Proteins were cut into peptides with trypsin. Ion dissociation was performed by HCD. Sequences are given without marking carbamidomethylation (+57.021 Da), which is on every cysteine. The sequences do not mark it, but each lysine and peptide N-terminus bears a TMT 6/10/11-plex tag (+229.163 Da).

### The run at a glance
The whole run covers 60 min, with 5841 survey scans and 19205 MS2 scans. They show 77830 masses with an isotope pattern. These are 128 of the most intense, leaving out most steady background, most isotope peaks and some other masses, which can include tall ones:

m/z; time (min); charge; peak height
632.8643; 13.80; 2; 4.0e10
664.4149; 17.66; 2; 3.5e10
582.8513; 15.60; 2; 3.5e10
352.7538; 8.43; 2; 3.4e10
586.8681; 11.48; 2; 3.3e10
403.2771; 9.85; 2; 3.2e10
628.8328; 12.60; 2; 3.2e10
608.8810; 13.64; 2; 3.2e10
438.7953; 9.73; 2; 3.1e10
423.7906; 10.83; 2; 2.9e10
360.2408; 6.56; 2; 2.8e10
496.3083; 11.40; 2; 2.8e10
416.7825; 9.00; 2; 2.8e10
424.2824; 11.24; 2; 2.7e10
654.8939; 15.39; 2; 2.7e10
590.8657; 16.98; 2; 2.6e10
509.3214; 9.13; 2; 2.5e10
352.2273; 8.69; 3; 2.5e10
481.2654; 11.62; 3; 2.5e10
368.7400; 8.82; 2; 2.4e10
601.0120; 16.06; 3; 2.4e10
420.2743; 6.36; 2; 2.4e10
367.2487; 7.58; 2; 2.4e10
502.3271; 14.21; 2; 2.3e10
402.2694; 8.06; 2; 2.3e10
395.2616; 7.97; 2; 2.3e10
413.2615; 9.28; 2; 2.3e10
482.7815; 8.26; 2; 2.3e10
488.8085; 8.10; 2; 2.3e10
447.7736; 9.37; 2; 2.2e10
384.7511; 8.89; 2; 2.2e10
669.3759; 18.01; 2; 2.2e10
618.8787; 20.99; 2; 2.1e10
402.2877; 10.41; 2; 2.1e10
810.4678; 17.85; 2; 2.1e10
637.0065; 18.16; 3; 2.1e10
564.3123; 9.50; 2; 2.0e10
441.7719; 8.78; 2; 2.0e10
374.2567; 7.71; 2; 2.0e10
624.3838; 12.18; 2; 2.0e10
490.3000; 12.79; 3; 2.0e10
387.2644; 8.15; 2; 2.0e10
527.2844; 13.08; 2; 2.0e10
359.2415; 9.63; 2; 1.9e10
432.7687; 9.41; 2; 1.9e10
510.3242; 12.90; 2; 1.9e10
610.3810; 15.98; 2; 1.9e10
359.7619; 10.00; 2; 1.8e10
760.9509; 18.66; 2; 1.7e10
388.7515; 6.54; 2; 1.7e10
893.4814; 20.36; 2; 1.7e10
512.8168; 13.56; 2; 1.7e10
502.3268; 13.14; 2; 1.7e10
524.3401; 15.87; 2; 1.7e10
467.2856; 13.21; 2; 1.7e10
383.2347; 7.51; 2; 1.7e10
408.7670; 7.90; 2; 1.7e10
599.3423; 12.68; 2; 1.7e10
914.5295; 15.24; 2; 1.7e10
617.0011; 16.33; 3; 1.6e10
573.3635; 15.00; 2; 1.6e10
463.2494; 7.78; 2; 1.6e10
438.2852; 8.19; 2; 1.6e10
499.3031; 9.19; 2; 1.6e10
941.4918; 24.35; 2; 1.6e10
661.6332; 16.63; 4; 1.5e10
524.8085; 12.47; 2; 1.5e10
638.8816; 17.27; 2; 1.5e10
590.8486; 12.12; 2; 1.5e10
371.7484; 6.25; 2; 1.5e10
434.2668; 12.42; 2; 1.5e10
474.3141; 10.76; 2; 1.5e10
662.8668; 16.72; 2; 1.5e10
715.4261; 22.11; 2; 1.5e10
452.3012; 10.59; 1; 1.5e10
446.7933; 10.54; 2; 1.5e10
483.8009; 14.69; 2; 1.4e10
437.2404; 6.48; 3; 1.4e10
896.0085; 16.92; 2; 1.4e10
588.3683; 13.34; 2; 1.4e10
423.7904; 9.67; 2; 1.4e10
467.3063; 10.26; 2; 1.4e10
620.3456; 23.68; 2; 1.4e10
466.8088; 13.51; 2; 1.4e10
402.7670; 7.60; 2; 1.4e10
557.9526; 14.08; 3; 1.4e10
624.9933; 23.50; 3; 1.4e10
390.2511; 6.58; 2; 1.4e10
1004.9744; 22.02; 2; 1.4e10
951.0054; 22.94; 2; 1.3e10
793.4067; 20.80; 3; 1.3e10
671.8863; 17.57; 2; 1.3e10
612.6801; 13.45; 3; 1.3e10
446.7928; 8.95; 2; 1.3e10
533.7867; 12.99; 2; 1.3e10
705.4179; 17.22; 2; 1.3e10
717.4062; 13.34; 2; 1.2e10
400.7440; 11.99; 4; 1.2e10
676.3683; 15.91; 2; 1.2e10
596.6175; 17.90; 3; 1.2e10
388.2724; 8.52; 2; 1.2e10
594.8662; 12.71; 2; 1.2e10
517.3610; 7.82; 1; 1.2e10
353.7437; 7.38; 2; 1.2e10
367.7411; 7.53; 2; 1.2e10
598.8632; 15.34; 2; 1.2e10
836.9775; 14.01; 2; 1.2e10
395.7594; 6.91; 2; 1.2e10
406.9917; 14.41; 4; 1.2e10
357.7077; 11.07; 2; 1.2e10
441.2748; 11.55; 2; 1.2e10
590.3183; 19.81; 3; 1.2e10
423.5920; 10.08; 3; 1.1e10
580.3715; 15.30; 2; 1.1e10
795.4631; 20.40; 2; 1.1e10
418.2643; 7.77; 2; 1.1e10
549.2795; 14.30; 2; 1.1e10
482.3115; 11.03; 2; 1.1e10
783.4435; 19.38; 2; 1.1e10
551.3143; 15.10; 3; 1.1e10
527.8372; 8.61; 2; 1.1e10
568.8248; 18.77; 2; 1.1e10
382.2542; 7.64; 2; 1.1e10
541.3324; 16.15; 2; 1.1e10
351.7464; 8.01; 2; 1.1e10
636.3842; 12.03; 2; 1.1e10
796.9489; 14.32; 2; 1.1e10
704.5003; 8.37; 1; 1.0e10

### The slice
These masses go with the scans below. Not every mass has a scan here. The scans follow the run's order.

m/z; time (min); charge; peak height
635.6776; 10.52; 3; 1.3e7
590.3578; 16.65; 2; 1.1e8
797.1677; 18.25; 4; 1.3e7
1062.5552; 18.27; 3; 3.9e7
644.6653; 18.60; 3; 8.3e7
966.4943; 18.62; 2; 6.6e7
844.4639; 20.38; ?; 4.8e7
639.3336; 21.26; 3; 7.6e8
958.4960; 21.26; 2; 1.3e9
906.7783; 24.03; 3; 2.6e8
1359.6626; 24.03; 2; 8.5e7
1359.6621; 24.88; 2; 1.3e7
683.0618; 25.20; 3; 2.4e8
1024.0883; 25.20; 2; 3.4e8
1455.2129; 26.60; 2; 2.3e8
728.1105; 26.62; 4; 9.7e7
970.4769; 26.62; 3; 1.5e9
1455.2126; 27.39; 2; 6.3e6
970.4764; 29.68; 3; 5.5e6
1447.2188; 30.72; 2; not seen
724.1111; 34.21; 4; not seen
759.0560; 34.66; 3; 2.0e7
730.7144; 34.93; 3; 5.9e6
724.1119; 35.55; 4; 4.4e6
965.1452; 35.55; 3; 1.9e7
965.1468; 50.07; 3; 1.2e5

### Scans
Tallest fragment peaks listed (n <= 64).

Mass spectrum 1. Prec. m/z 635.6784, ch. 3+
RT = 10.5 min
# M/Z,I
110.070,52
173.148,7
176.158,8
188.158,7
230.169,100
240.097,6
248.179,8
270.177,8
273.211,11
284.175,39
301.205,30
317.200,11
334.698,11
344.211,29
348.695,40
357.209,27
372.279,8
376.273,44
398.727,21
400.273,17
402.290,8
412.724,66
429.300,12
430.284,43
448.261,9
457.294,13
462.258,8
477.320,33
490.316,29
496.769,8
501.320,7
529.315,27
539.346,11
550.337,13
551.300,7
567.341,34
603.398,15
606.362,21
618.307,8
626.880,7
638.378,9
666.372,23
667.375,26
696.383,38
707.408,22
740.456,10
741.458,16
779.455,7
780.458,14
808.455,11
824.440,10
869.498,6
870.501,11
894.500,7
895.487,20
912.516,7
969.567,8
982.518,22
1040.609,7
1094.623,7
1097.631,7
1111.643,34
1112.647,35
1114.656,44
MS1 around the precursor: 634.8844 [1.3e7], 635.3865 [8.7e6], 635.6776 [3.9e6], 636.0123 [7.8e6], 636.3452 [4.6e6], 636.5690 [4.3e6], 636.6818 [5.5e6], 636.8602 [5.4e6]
Peak assignments: whole tag 230.169 | b5^2 412.724 | imm(H) 110.070 | y1 376.273 | b2 430.284 | b4^2 348.695 | b3^2 284.175 | b4 696.383 | b3 567.341 | y2 477.320 | y4 707.408 | y7 982.518 | y3 606.362 | y6 895.487 | y5 808.455 | b1 317.200 | a3 539.346 | b5 824.440 | b6^2 462.258 | b7-H2O^2 496.769 | a2 402.290
Top candidate: SIHEQVSSTTETK
Confidence: high
Likely interfering peptide: AVEHINK/2 at m/z 634.89, with b2 400.273 | y2 490.316 | b3 529.315 | y3 603.398 | b4 666.372 | y4 740.456 | b5 779.455 | y5 869.498

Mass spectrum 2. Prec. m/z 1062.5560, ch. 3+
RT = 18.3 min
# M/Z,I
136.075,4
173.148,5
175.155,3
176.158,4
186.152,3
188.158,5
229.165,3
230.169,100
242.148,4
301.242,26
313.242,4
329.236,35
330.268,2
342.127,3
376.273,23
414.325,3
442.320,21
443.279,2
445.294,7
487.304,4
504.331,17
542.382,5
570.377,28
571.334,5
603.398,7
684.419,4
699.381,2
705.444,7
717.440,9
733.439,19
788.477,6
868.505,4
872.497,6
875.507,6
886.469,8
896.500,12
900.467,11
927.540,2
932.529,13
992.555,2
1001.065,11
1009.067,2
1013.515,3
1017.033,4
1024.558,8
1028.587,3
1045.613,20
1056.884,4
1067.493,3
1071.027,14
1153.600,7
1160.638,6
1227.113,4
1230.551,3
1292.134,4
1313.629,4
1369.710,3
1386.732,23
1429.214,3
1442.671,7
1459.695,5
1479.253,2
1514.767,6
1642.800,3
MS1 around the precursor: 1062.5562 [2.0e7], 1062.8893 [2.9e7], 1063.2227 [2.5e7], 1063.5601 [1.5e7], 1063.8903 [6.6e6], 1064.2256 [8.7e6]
Peak assignments: whole tag 230.169 | b1 329.236 | b3 570.377 | a1 301.242 | y11 1386.732 | y1 376.273 | b2 442.320 | y8 1045.613 | b4 733.439 | y2 504.331 | b13^2 1071.027 | y7 932.529 | b5 896.500 | b10^2 900.467 | y4 717.440 | b6 1024.558 | b7 1153.600 | y3 603.398 | a4 705.444 | b9 1442.671 | y12^2 872.497 | y5 788.477 | y9 1160.638 | y6 875.507 | a3 542.382 | precursor-NH3^3 1056.884 | a5 868.505 | y2-NH3 487.304 | imm(Y) 136.075 | b8 1313.629 | b18^2 1292.134 | y14^2 1017.033 | y17^2 1227.113 | int(LQ) 242.148 | y11-NH3 1369.710 | a2 414.325 | b12^2 1013.515 | int(PED) 342.127 | y8-NH3 1028.587 | y20^2 1429.214 | int(KPED) 699.381
Top candidate: VLQYYQECEKPEDLGSANVQK
Confidence: high

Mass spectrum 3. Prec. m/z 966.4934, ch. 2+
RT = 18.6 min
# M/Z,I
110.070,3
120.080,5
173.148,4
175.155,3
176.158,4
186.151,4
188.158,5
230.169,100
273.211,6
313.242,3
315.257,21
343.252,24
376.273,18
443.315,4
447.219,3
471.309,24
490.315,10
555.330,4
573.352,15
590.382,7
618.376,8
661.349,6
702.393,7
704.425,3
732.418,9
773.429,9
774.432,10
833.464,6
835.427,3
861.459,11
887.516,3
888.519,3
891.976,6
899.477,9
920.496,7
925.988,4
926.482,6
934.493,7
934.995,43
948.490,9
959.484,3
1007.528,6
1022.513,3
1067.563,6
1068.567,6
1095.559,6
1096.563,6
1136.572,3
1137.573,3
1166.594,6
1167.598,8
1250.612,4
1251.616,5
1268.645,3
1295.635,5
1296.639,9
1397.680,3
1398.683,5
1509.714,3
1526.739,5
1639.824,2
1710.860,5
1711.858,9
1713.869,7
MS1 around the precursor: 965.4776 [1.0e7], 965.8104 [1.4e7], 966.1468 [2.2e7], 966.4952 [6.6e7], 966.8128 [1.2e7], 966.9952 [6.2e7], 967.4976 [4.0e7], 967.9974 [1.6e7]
Peak assignments: whole tag 230.169 | b2 471.309 | b1 343.252 | a1 315.257 | y1 376.273 | y3-CH4SO 573.352 | b5 861.459 | y2 490.315 | b4 732.418 | b6 948.490 | y5-CH4SO 773.429 | b8 13C 1167.598 | b3 618.376 | a6 920.496 | y4-CH4SO 702.393 | a3 590.382 | precursor-CH4SO^2 934.493 | a7 13C 1068.567 | y7-CH4SO 1007.528 | b8 1166.594 | b7 13C 1096.563 | a5 833.464 | a7 1067.563 | b7 1095.559 | imm(F) 120.080 | b9 1295.635 | y9-CH4SO 13C 1251.616 | a2 443.315 | y9-CH4SO 1250.612 | y8-CH4SO 13C 1137.573 | y8-CH4SO 1136.572 | a4 704.425 | y10-CH4SO 1397.680
Top candidate: IQFNESFAEM(+15.99)NK
Confidence: high

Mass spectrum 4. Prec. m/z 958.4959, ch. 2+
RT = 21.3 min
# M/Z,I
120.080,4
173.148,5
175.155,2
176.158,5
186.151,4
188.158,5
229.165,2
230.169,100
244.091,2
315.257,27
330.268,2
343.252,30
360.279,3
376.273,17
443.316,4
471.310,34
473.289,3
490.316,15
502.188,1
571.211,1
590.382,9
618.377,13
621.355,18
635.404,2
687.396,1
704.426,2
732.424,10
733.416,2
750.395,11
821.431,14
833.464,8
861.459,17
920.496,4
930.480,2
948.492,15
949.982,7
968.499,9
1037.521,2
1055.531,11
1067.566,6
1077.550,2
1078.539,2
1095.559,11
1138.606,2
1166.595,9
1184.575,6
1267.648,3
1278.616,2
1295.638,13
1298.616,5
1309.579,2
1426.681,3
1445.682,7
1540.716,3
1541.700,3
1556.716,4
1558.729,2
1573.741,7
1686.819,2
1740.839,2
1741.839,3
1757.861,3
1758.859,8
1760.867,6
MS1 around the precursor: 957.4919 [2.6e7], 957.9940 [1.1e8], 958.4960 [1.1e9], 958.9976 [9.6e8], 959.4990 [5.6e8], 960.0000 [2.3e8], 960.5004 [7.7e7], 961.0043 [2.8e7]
Compared with scan 3, the neutral mass is about 15.99 Da lighter. The peaks in common include scan 3's b4, b5, b6, b7, b8, b9, y1 and y2.
Peak assignments: whole tag 230.169 | b2 471.310 | b1 343.252 | a1 315.257 | y3 621.355 | y1 376.273 | b5 861.459 | b6 948.492 | y2 490.316 | y5 821.431 | b3 618.377 | b9 1295.638 | y4 750.395 | b7 1095.559 | y7 1055.531 | b4 732.424 | y6 968.499 | b8 1166.595 | a3 590.382 | a5 833.464 | y10 1445.682 | precursor-NH3^2 949.982 | y11 1573.741 | a7 1067.566 | y8 1184.575 | y9 1298.616 | a2 443.316 | a6 920.496 | y11-NH3 1556.716 | imm(F) 120.080 | b10 1426.681 | b11 1540.716 | a9 1267.648 | y2-NH3 473.289 | int(NE) 244.091 | b7-H2O 1077.550 | a4 704.426 | b6-H2O 930.480 | b7-NH3 1078.539 | a8 1138.606 | y7-H2O 1037.521 | b9-NH3 1278.616
Top candidate: IQFNESFAEMNK
Confidence: high

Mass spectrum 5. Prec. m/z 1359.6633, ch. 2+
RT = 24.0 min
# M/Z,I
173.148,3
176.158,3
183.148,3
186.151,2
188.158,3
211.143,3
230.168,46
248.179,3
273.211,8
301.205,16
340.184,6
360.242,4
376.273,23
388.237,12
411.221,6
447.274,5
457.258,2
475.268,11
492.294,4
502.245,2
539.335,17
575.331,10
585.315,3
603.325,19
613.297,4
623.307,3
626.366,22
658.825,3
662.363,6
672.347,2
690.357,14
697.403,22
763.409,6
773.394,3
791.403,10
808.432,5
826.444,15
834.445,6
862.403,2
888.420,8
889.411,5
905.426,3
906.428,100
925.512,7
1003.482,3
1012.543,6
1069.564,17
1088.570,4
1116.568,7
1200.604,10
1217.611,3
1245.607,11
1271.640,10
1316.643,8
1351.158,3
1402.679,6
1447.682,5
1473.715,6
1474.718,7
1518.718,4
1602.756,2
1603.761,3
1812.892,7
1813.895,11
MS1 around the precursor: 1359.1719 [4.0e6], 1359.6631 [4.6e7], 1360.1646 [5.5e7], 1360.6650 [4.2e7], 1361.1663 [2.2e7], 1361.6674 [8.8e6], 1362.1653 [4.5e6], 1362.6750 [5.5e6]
Peak assignments: b7 906.428 | whole tag 230.168 | y1 376.273 | y3 626.366 | y4 697.403 | b4 603.325 | y8 1069.564 | y2 539.335 | b1 301.205 | y5 826.444 | b5 690.357 | b2 388.237 | y15 13C 1813.895 | b10 1245.607 | b3 475.268 | y9 1200.604 | y10 1271.640 | b6 791.403 | a4 575.331 | b11 1316.643 | b7-H2O 888.420 | a1 273.211 | b9 1116.568 | y15 1812.892 | y6 925.512 | y12 13C 1474.718 | int(PLE) 340.184 | y12 1473.715 | a5 662.363 | y7 1012.543 | y11 1402.679 | a6 763.409 | int(PLEA) 411.221 | b7-NH3 889.411 | a3 447.274 | b12 1447.682 | y5-H2O 808.432 | a9 1088.570 | b13 1518.718 | int(PLEAMA) 613.297 | a2 360.242 | b8 1003.482 | precursor-NH3^2 1351.158 | b6-H2O 773.394 | int(PL-CO) 183.148 | y13 13C 1603.761 | int(PL) 211.143 | b4-H2O 585.315 | a10 1217.611 | y13 1602.756 | b5-H2O 672.347 | b3-H2O 457.258
Top candidate: ASSQSTDPLEAMAMGSVEASYK
Confidence: high

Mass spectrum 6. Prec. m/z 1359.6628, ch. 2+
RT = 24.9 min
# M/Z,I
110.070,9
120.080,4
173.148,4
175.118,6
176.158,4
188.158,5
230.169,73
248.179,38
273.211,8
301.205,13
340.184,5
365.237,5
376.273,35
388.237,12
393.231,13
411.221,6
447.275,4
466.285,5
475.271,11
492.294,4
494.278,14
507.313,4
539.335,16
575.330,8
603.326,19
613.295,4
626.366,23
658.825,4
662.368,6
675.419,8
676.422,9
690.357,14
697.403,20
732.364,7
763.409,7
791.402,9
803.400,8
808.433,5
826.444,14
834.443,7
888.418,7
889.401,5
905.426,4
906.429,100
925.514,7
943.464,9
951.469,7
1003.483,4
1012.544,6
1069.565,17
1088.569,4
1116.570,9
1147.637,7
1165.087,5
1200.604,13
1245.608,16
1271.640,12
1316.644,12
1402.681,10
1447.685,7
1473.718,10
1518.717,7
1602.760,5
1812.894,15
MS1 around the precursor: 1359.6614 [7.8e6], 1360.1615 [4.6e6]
The same precursor as scan 5. Shared peaks include scan 5's y7, y8, y9, y10, y11, y12, y13 and y15.
Peak assignments: b7 906.429 | whole tag 230.169 | y1 376.273 | y3 626.366 | y4 697.403 | b4 603.326 | y8 1069.565 | y2 539.335 | b10 1245.608 | y15 1812.894 | y5 826.444 | b5 690.357 | y9 1200.604 | b1 301.205 | b11 1316.644 | b2 388.237 | y10 1271.640 | b3 475.271 | y12 1473.718 | y11 1402.681 | b6 791.402 | b9 1116.570 | a4 575.330 | a1 273.211 | b7-H2O 888.418 | b13 1518.717 | b12 1447.685 | y6 925.514 | a6 763.409 | y7 1012.544 | int(PLEA) 411.221 | y13 1602.760 | int(PLE) 340.184 | b7-NH3 889.401 | y5-H2O 808.433 | int(PLEAMA) 613.295 | b8 1003.483 | a3 447.275 | a9 1088.569
Top candidate: ASSQSTDPLEAMAMGSVEASYK
Confidence: high

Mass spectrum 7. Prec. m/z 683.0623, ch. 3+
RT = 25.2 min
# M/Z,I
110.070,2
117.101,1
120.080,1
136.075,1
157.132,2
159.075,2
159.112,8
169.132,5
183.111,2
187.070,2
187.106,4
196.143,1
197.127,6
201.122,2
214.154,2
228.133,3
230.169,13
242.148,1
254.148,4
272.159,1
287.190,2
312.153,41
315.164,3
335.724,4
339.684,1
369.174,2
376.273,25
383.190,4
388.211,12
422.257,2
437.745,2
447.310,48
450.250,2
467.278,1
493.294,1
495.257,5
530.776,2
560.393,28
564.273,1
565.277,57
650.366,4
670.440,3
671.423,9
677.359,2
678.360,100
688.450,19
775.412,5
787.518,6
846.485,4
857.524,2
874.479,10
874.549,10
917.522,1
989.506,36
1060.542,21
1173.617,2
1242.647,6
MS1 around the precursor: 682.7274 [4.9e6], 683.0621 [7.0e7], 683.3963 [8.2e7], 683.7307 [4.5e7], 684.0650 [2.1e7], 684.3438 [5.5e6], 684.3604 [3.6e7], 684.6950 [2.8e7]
Peak assignments: b4 678.360 | b3 565.277 | y2 447.310 | int(PVD) 312.153 | b7 989.506 | y3 560.393 | y1 376.273 | b8 1060.542 | y4 688.450 | whole tag 230.169 | y6 874.549 | b6 874.479 | y4-NH3 671.423 | int(SV-CO) 159.112 | int(PV) 197.127 | b10-H2O 1242.647 | y5 787.518 | int(PV-CO) 169.132 | b5 775.412 | int(SV) 187.106 | int(AIS-H2O) 254.148 | a4 650.366 | a6 846.485 | int(PVDA) 383.190 | int(SVQ) 315.164 | int(VQ) 228.133 | y4-H2O 670.440 | int(DA-CO) 159.075 | int(DA) 187.070 | b2 450.250 | int(IS-H2O) 183.111 | int(IS) 201.122 | int(QL-CO) 214.154 | b1 287.190 | y6-NH3 857.524 | a2 422.257 | b9 1173.617 | imm(Y) 136.075 | int(QL) 242.148 | int(AIS) 272.159
Top candidate: GYDLPVDAISVQLAK
Confidence: high

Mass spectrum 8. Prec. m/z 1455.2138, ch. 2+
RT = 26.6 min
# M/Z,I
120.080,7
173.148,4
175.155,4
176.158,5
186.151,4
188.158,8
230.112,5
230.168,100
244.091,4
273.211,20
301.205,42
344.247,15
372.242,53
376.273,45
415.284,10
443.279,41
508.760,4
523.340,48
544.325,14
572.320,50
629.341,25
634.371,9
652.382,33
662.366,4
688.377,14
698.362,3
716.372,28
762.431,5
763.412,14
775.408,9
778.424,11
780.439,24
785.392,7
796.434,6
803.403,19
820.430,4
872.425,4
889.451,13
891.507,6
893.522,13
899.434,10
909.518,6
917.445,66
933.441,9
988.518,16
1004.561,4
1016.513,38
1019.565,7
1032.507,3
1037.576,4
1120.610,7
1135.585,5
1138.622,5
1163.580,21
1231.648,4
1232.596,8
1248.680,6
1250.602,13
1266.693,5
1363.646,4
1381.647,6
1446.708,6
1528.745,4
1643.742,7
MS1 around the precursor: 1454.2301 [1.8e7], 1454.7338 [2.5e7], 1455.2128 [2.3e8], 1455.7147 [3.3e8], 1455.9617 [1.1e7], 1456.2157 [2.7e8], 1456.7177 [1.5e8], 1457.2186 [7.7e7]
Peak assignments: whole tag 230.168 | b8 917.445 | b2 372.242 | b4 572.320 | y2 523.340 | y1 376.273 | b1 301.205 | b3 443.279 | b9 1016.513 | y3 652.382 | b6 716.372 | b5 629.341 | y4 780.439 | b10 1163.580 | a1 273.211 | b7 803.403 | a9 988.518 | a2 344.247 | y4-NH3 763.412 | a4 544.325 | a6 688.377 | y5 893.522 | b11 1250.602 | a8 889.451 | a3 415.284 | b8-H2O 899.434 | a7 775.408 | y3-H2O 634.371 | b11-H2O 1232.596 | imm(F) 120.080 | b7-H2O 785.392 | precursor-NH3^2 1446.708 | a10 1135.585 | int(QT) 230.112 | y4-H2O 762.431 | y6-NH3 1004.561 | int(DQ) 244.091 | b6-H2O 698.362
Top candidate: AAAEGSSNVFSM(+15.99)FDQTQIQEFK
Confidence: high

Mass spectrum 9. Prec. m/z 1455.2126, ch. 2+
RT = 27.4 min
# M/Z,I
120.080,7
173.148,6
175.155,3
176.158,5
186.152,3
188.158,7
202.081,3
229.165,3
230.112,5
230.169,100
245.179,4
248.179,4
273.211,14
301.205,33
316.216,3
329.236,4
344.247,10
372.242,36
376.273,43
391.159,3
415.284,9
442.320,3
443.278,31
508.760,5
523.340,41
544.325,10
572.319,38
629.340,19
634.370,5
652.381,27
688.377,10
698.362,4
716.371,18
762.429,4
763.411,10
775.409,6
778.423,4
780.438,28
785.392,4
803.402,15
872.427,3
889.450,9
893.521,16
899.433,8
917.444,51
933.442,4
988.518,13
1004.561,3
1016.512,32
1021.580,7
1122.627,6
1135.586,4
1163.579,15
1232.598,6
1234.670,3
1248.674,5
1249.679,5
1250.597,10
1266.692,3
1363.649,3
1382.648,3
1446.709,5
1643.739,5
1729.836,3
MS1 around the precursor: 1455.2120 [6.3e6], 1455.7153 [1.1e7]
The same precursor as scan 8. Recurring here: that scan's b8, b9, b10, y1, y2, y3, y4 and y5.
Peak assignments: whole tag 230.169 | b8 917.444 | y1 376.273 | y2 523.340 | b4 572.319 | b2 372.242 | b1 301.205 | b9 1016.512 | b3 443.278 | y4 780.438 | y3 652.381 | b5 629.340 | b6 716.371 | y5 893.521 | b7 803.402 | b10 1163.579 | a1 273.211 | a9 988.518 | a2 344.247 | a6 688.377 | y4-NH3 763.411 | a4 544.325 | a3 415.284 | a8 889.450 | b8-H2O 899.433 | imm(F) 120.080 | y6 1021.580 | a7 775.409 | b11-H2O 1232.598 | y7 1122.627 | y3-H2O 634.370 | int(QT) 230.112 | precursor-NH3^2 1446.709 | b7-H2O 785.392 | y4-H2O 762.429 | a10 1135.586 | b6-H2O 698.362 | y6-NH3 1004.561 | int(SN) 202.081 | int(FDQ) 391.159
Top candidate: AAAEGSSNVFSM(+15.99)FDQTQIQEFK
Confidence: high

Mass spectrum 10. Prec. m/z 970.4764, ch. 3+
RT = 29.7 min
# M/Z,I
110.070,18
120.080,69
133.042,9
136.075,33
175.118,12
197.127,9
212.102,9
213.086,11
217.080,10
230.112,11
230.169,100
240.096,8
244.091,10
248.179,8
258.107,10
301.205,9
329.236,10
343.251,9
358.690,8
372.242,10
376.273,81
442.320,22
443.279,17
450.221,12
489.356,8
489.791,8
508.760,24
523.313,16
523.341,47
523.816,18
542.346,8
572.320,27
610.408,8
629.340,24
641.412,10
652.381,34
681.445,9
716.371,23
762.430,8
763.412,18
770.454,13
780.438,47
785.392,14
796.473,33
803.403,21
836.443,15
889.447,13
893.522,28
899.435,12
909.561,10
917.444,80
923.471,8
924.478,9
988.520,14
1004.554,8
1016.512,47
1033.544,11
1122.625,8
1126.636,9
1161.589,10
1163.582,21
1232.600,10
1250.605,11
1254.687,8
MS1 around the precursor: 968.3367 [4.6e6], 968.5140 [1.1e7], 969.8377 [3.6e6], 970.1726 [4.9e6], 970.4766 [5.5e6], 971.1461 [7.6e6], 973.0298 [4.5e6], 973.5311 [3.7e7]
Same neutral mass as scan 9, in a different charge state, but 2 min later. Recurring here: scan 9's b9, b10, y1, y2, y3, y4, y5 and y7.
Peak assignments: whole tag 230.169 | y1 376.273 | b8 917.444 | imm(F) 120.080 | y4 780.438 | y2 523.341 | b9 1016.512 | y3 652.381 | y5 893.522 | b4 572.320 | b5 629.340 | b6 716.371 | b10 1163.582 | b7 803.403 | y4-NH3 763.412 | b3 443.279 | a9 988.520 | b7-H2O 785.392 | a8 889.447 | b8-H2O 899.435 | b11 1250.605 | int(QT) 230.112 | b11-H2O 1232.600 | int(DQ) 244.091 | b2 372.242 | int(QE) 258.107 | b1 301.205 | int(QT-H2O) 212.102 | y7 1122.625 | y6-NH3 1004.554 | y4-H2O 762.430 | int(QE-H2O) 240.096
Top candidate: AAAEGSSNVFSM(+15.99)FDQTQIQEFK
Confidence: high

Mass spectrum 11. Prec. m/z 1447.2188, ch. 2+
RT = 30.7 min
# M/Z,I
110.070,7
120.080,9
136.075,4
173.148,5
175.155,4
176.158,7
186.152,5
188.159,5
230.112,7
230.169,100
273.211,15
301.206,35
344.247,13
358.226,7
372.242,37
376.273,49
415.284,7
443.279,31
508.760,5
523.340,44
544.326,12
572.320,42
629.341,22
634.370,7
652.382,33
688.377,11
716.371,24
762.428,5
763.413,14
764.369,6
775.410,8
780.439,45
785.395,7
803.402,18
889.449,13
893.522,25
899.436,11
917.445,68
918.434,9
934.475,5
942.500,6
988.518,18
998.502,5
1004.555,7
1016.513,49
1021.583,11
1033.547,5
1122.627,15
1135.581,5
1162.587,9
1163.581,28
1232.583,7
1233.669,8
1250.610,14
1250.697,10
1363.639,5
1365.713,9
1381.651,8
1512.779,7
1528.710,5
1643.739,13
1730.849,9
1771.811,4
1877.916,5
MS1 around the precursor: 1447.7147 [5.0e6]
Relative to scan 10, this peptide measures about 15.98 Da lighter. Shared peaks include that scan's b10, b11, y1, y2, y3, y4, y5 and y7.
Peak assignments: whole tag 230.169 | b8 917.445 | y1 376.273 | b9 1016.513 | y4 780.439 | y2 523.340 | b4 572.320 | b2 372.242 | b1 301.206 | y3 652.382 | b3 443.279 | b10 1163.581 | y5 893.522 | b6 716.371 | b5 629.341 | b7 803.402 | a9 988.518 | y7 1122.627 | a1 273.211 | b11 1250.610 | y4-NH3 763.413 | a2 344.247 | a8 889.449 | b14 1643.739 | a4 544.326 | y6 1021.583 | b8-H2O 899.436 | a6 688.377 | y9 1365.713 | y12 1730.849 | imm(F) 120.080 | b12 1381.651 | y8-NH3 1233.669 | a7 775.410 | int(QT) 230.112 | y3-H2O 634.370 | y10 1512.779 | y6-NH3 1004.555 | b7-H2O 785.395 | a3 415.284 | b12-H2O 1363.639 | b13 1528.710 | y4-H2O 762.428 | a10 1135.581 | b9-H2O 998.502 | y13 1877.916 | b15 1771.811
Top candidate: AAAEGSSNVFSMFDQTQIQEFK
Confidence: high

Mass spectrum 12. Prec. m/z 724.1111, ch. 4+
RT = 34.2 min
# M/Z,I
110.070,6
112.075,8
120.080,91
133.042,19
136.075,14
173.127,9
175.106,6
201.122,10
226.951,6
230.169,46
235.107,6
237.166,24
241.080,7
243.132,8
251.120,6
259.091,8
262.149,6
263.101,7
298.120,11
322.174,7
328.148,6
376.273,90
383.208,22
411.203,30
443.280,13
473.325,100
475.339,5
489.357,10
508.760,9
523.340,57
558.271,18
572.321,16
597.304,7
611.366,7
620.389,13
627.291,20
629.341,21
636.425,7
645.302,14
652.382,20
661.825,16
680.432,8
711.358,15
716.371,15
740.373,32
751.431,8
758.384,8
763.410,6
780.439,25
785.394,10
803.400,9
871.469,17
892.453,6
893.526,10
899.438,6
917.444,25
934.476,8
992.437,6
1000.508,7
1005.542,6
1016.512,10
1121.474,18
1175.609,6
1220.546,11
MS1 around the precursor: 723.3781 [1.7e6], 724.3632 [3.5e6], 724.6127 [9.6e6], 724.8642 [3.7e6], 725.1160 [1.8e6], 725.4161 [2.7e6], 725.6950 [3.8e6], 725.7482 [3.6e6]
Same neutral mass as scan 11, in a different charge state, but 3 min later. The peaks in common include that scan's b7, b8, b9, y1, y2, y3, y4 and y5.
Peak assignments: imm(F) 120.080 | y1 376.273 | y2 523.340 | whole tag 230.169 | b8 917.444 | y4 780.439 | b5 629.341 | y3 652.382 | b4 572.321 | b6 716.371 | b3 443.280 | y5 893.526 | b7-H2O 785.394 | b9 1016.512 | b7 803.400 | b8-H2O 899.438 | y4-NH3 763.410
Top candidate: AAAEGSSNVFSMFDQTQIQEFK
Confidence: high

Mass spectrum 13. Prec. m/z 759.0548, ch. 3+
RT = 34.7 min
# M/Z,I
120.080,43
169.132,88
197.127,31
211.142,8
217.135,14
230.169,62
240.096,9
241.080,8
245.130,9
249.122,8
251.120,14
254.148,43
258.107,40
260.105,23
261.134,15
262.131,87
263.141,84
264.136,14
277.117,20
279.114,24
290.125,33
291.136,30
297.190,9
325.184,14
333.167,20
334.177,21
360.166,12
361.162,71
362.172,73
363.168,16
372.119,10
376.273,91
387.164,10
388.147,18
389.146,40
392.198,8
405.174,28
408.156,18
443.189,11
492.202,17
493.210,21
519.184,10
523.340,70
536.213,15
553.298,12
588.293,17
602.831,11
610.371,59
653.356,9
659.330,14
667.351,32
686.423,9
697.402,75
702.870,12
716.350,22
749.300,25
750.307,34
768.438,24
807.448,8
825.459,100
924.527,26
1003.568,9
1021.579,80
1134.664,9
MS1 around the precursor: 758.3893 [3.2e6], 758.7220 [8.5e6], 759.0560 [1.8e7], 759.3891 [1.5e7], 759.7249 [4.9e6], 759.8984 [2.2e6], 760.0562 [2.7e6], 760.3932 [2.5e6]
Peak assignments: nothing assigned
Top candidate: not identified

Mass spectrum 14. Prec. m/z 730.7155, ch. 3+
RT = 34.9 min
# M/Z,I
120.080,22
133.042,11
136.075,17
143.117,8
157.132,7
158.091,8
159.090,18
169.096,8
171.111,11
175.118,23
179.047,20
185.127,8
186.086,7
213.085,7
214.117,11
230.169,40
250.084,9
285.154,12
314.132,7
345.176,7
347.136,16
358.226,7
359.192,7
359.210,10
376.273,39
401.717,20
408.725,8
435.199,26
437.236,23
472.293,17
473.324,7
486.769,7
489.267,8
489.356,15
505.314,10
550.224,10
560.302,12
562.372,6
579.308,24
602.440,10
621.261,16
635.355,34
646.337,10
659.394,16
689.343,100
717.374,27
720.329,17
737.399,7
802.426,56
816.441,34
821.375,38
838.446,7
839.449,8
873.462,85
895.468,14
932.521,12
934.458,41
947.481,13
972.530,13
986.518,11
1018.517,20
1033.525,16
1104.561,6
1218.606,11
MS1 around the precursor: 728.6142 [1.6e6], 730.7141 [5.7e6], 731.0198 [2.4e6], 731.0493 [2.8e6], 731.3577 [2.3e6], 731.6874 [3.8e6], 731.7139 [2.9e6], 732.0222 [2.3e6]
Peak assignments: b4 689.343 | b6 873.462 | b5 802.426 | y8 934.458 | whole tag 230.169 | y7 821.375 | y3 435.199 | y1 175.118 | y6 720.329 | y9 1033.525 | y5 621.261 | b7 972.530 | b3 560.302 | int(AVN) 285.154 | int(VN) 214.117 | int(AV) 171.111 | y11 1218.606 | y4 550.224 | y1-NH3 158.091 | int(AV-CO) 143.117 | b2 489.267 | int(IA) 185.127 | b1 358.226 | int(IA-CO) 157.132 | int(NA) 186.086 | y10 1104.561
Top candidate: QMAEIAVNAVLTVADMER
Confidence: high

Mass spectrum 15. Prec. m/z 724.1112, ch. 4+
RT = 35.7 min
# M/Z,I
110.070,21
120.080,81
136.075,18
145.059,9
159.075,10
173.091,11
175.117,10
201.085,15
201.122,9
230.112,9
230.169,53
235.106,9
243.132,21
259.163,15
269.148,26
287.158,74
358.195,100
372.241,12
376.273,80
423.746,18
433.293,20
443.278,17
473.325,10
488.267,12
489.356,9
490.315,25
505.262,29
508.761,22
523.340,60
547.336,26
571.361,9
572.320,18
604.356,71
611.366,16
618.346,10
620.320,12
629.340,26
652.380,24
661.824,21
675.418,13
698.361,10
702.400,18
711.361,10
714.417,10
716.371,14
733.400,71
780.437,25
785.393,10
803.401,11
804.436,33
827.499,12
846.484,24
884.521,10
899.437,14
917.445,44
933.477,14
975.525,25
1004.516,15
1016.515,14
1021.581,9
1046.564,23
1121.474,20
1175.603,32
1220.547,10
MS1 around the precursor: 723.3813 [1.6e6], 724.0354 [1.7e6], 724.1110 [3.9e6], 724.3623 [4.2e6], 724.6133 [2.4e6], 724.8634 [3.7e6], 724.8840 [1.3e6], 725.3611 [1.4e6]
Same precursor as scan 12, but 2 min later. Shared peaks include scan 12's b6, b7, b8, b9, y1, y2, y3 and y4.
Peak assignments: imm(F) 120.080 | y1 376.273 | y2 523.340 | whole tag 230.169 | b8 917.445 | b5 629.340 | y4 780.437 | y3 652.380 | b4 572.320 | b3 443.278 | b6 716.371 | b8-H2O 899.437 | b9 1016.515 | b2 372.241 | b7 803.401 | b6-H2O 698.361 | b7-H2O 785.393 | y6 1021.581
Top candidate: AAAEGSSNVFSMFDQTQIQEFK
Confidence: high

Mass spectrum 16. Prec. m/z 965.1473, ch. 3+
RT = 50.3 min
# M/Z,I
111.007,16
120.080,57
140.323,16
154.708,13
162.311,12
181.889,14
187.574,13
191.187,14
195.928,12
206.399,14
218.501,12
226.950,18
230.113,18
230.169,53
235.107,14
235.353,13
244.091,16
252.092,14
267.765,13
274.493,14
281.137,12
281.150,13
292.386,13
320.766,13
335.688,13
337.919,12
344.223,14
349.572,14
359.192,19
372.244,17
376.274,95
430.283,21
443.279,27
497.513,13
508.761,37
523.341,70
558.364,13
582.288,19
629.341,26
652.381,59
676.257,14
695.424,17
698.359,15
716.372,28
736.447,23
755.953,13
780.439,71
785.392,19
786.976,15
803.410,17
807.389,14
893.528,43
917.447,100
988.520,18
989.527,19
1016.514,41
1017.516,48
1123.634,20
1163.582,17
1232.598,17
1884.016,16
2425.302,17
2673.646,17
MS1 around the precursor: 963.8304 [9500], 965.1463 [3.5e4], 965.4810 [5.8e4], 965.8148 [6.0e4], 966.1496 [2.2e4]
Same neutral mass as scan 11, in a different charge state, but 20 min later. The peaks in common include scan 11's b8, b9, b10, y1, y2, y3, y4 and y5.
Peak assignments: b8 917.447 | y1 376.274 | y4 780.439 | y2 523.341 | y3 652.381 | imm(F) 120.080 | whole tag 230.169 | b9 13C 1017.516 | y5 893.528 | b9 1016.514 | b6 716.372 | b3 443.279 | b5 629.341 | a9 13C 989.527 | b7-H2O 785.392 | int(QT) 230.113 | a9 988.520 | b10 1163.582 | b7 803.410 | b11-H2O 1232.598 | b2 372.244 | int(DQ) 244.091 | b6-H2O 698.359 | int(FS) 235.107
Top candidate: AAAEGSSNVFSMFDQTQIQEFK
Confidence: high

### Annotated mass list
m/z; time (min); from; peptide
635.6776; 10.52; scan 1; SIHEQVSSTTETK
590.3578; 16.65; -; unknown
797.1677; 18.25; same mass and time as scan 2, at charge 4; VLQYYQECEKPEDLGSANVQK
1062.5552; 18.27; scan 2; VLQYYQECEKPEDLGSANVQK
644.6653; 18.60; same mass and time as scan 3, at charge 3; IQFNESFAEM(+15.99)NK
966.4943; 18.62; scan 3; IQFNESFAEM(+15.99)NK
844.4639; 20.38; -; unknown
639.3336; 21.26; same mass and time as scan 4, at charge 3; IQFNESFAEMNK
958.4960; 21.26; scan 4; IQFNESFAEMNK
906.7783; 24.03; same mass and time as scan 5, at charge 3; ASSQSTDPLEAMAMGSVEASYK
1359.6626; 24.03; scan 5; ASSQSTDPLEAMAMGSVEASYK
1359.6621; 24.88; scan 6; ASSQSTDPLEAMAMGSVEASYK
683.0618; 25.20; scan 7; GYDLPVDAISVQLAK
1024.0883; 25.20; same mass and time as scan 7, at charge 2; GYDLPVDAISVQLAK
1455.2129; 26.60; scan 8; AAAEGSSNVFSM(+15.99)FDQTQIQEFK
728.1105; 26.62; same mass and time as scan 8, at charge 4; AAAEGSSNVFSM(+15.99)FDQTQIQEFK
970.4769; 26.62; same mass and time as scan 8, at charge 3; AAAEGSSNVFSM(+15.99)FDQTQIQEFK
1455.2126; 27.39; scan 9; AAAEGSSNVFSM(+15.99)FDQTQIQEFK
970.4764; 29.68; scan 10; AAAEGSSNVFSM(+15.99)FDQTQIQEFK
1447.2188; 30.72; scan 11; AAAEGSSNVFSMFDQTQIQEFK
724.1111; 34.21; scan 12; AAAEGSSNVFSMFDQTQIQEFK
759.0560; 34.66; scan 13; unknown
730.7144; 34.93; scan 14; QMAEIAVNAVLTVADMER
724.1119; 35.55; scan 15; AAAEGSSNVFSMFDQTQIQEFK
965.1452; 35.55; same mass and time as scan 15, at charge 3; AAAEGSSNVFSMFDQTQIQEFK
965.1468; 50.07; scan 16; AAAEGSSNVFSMFDQTQIQEFK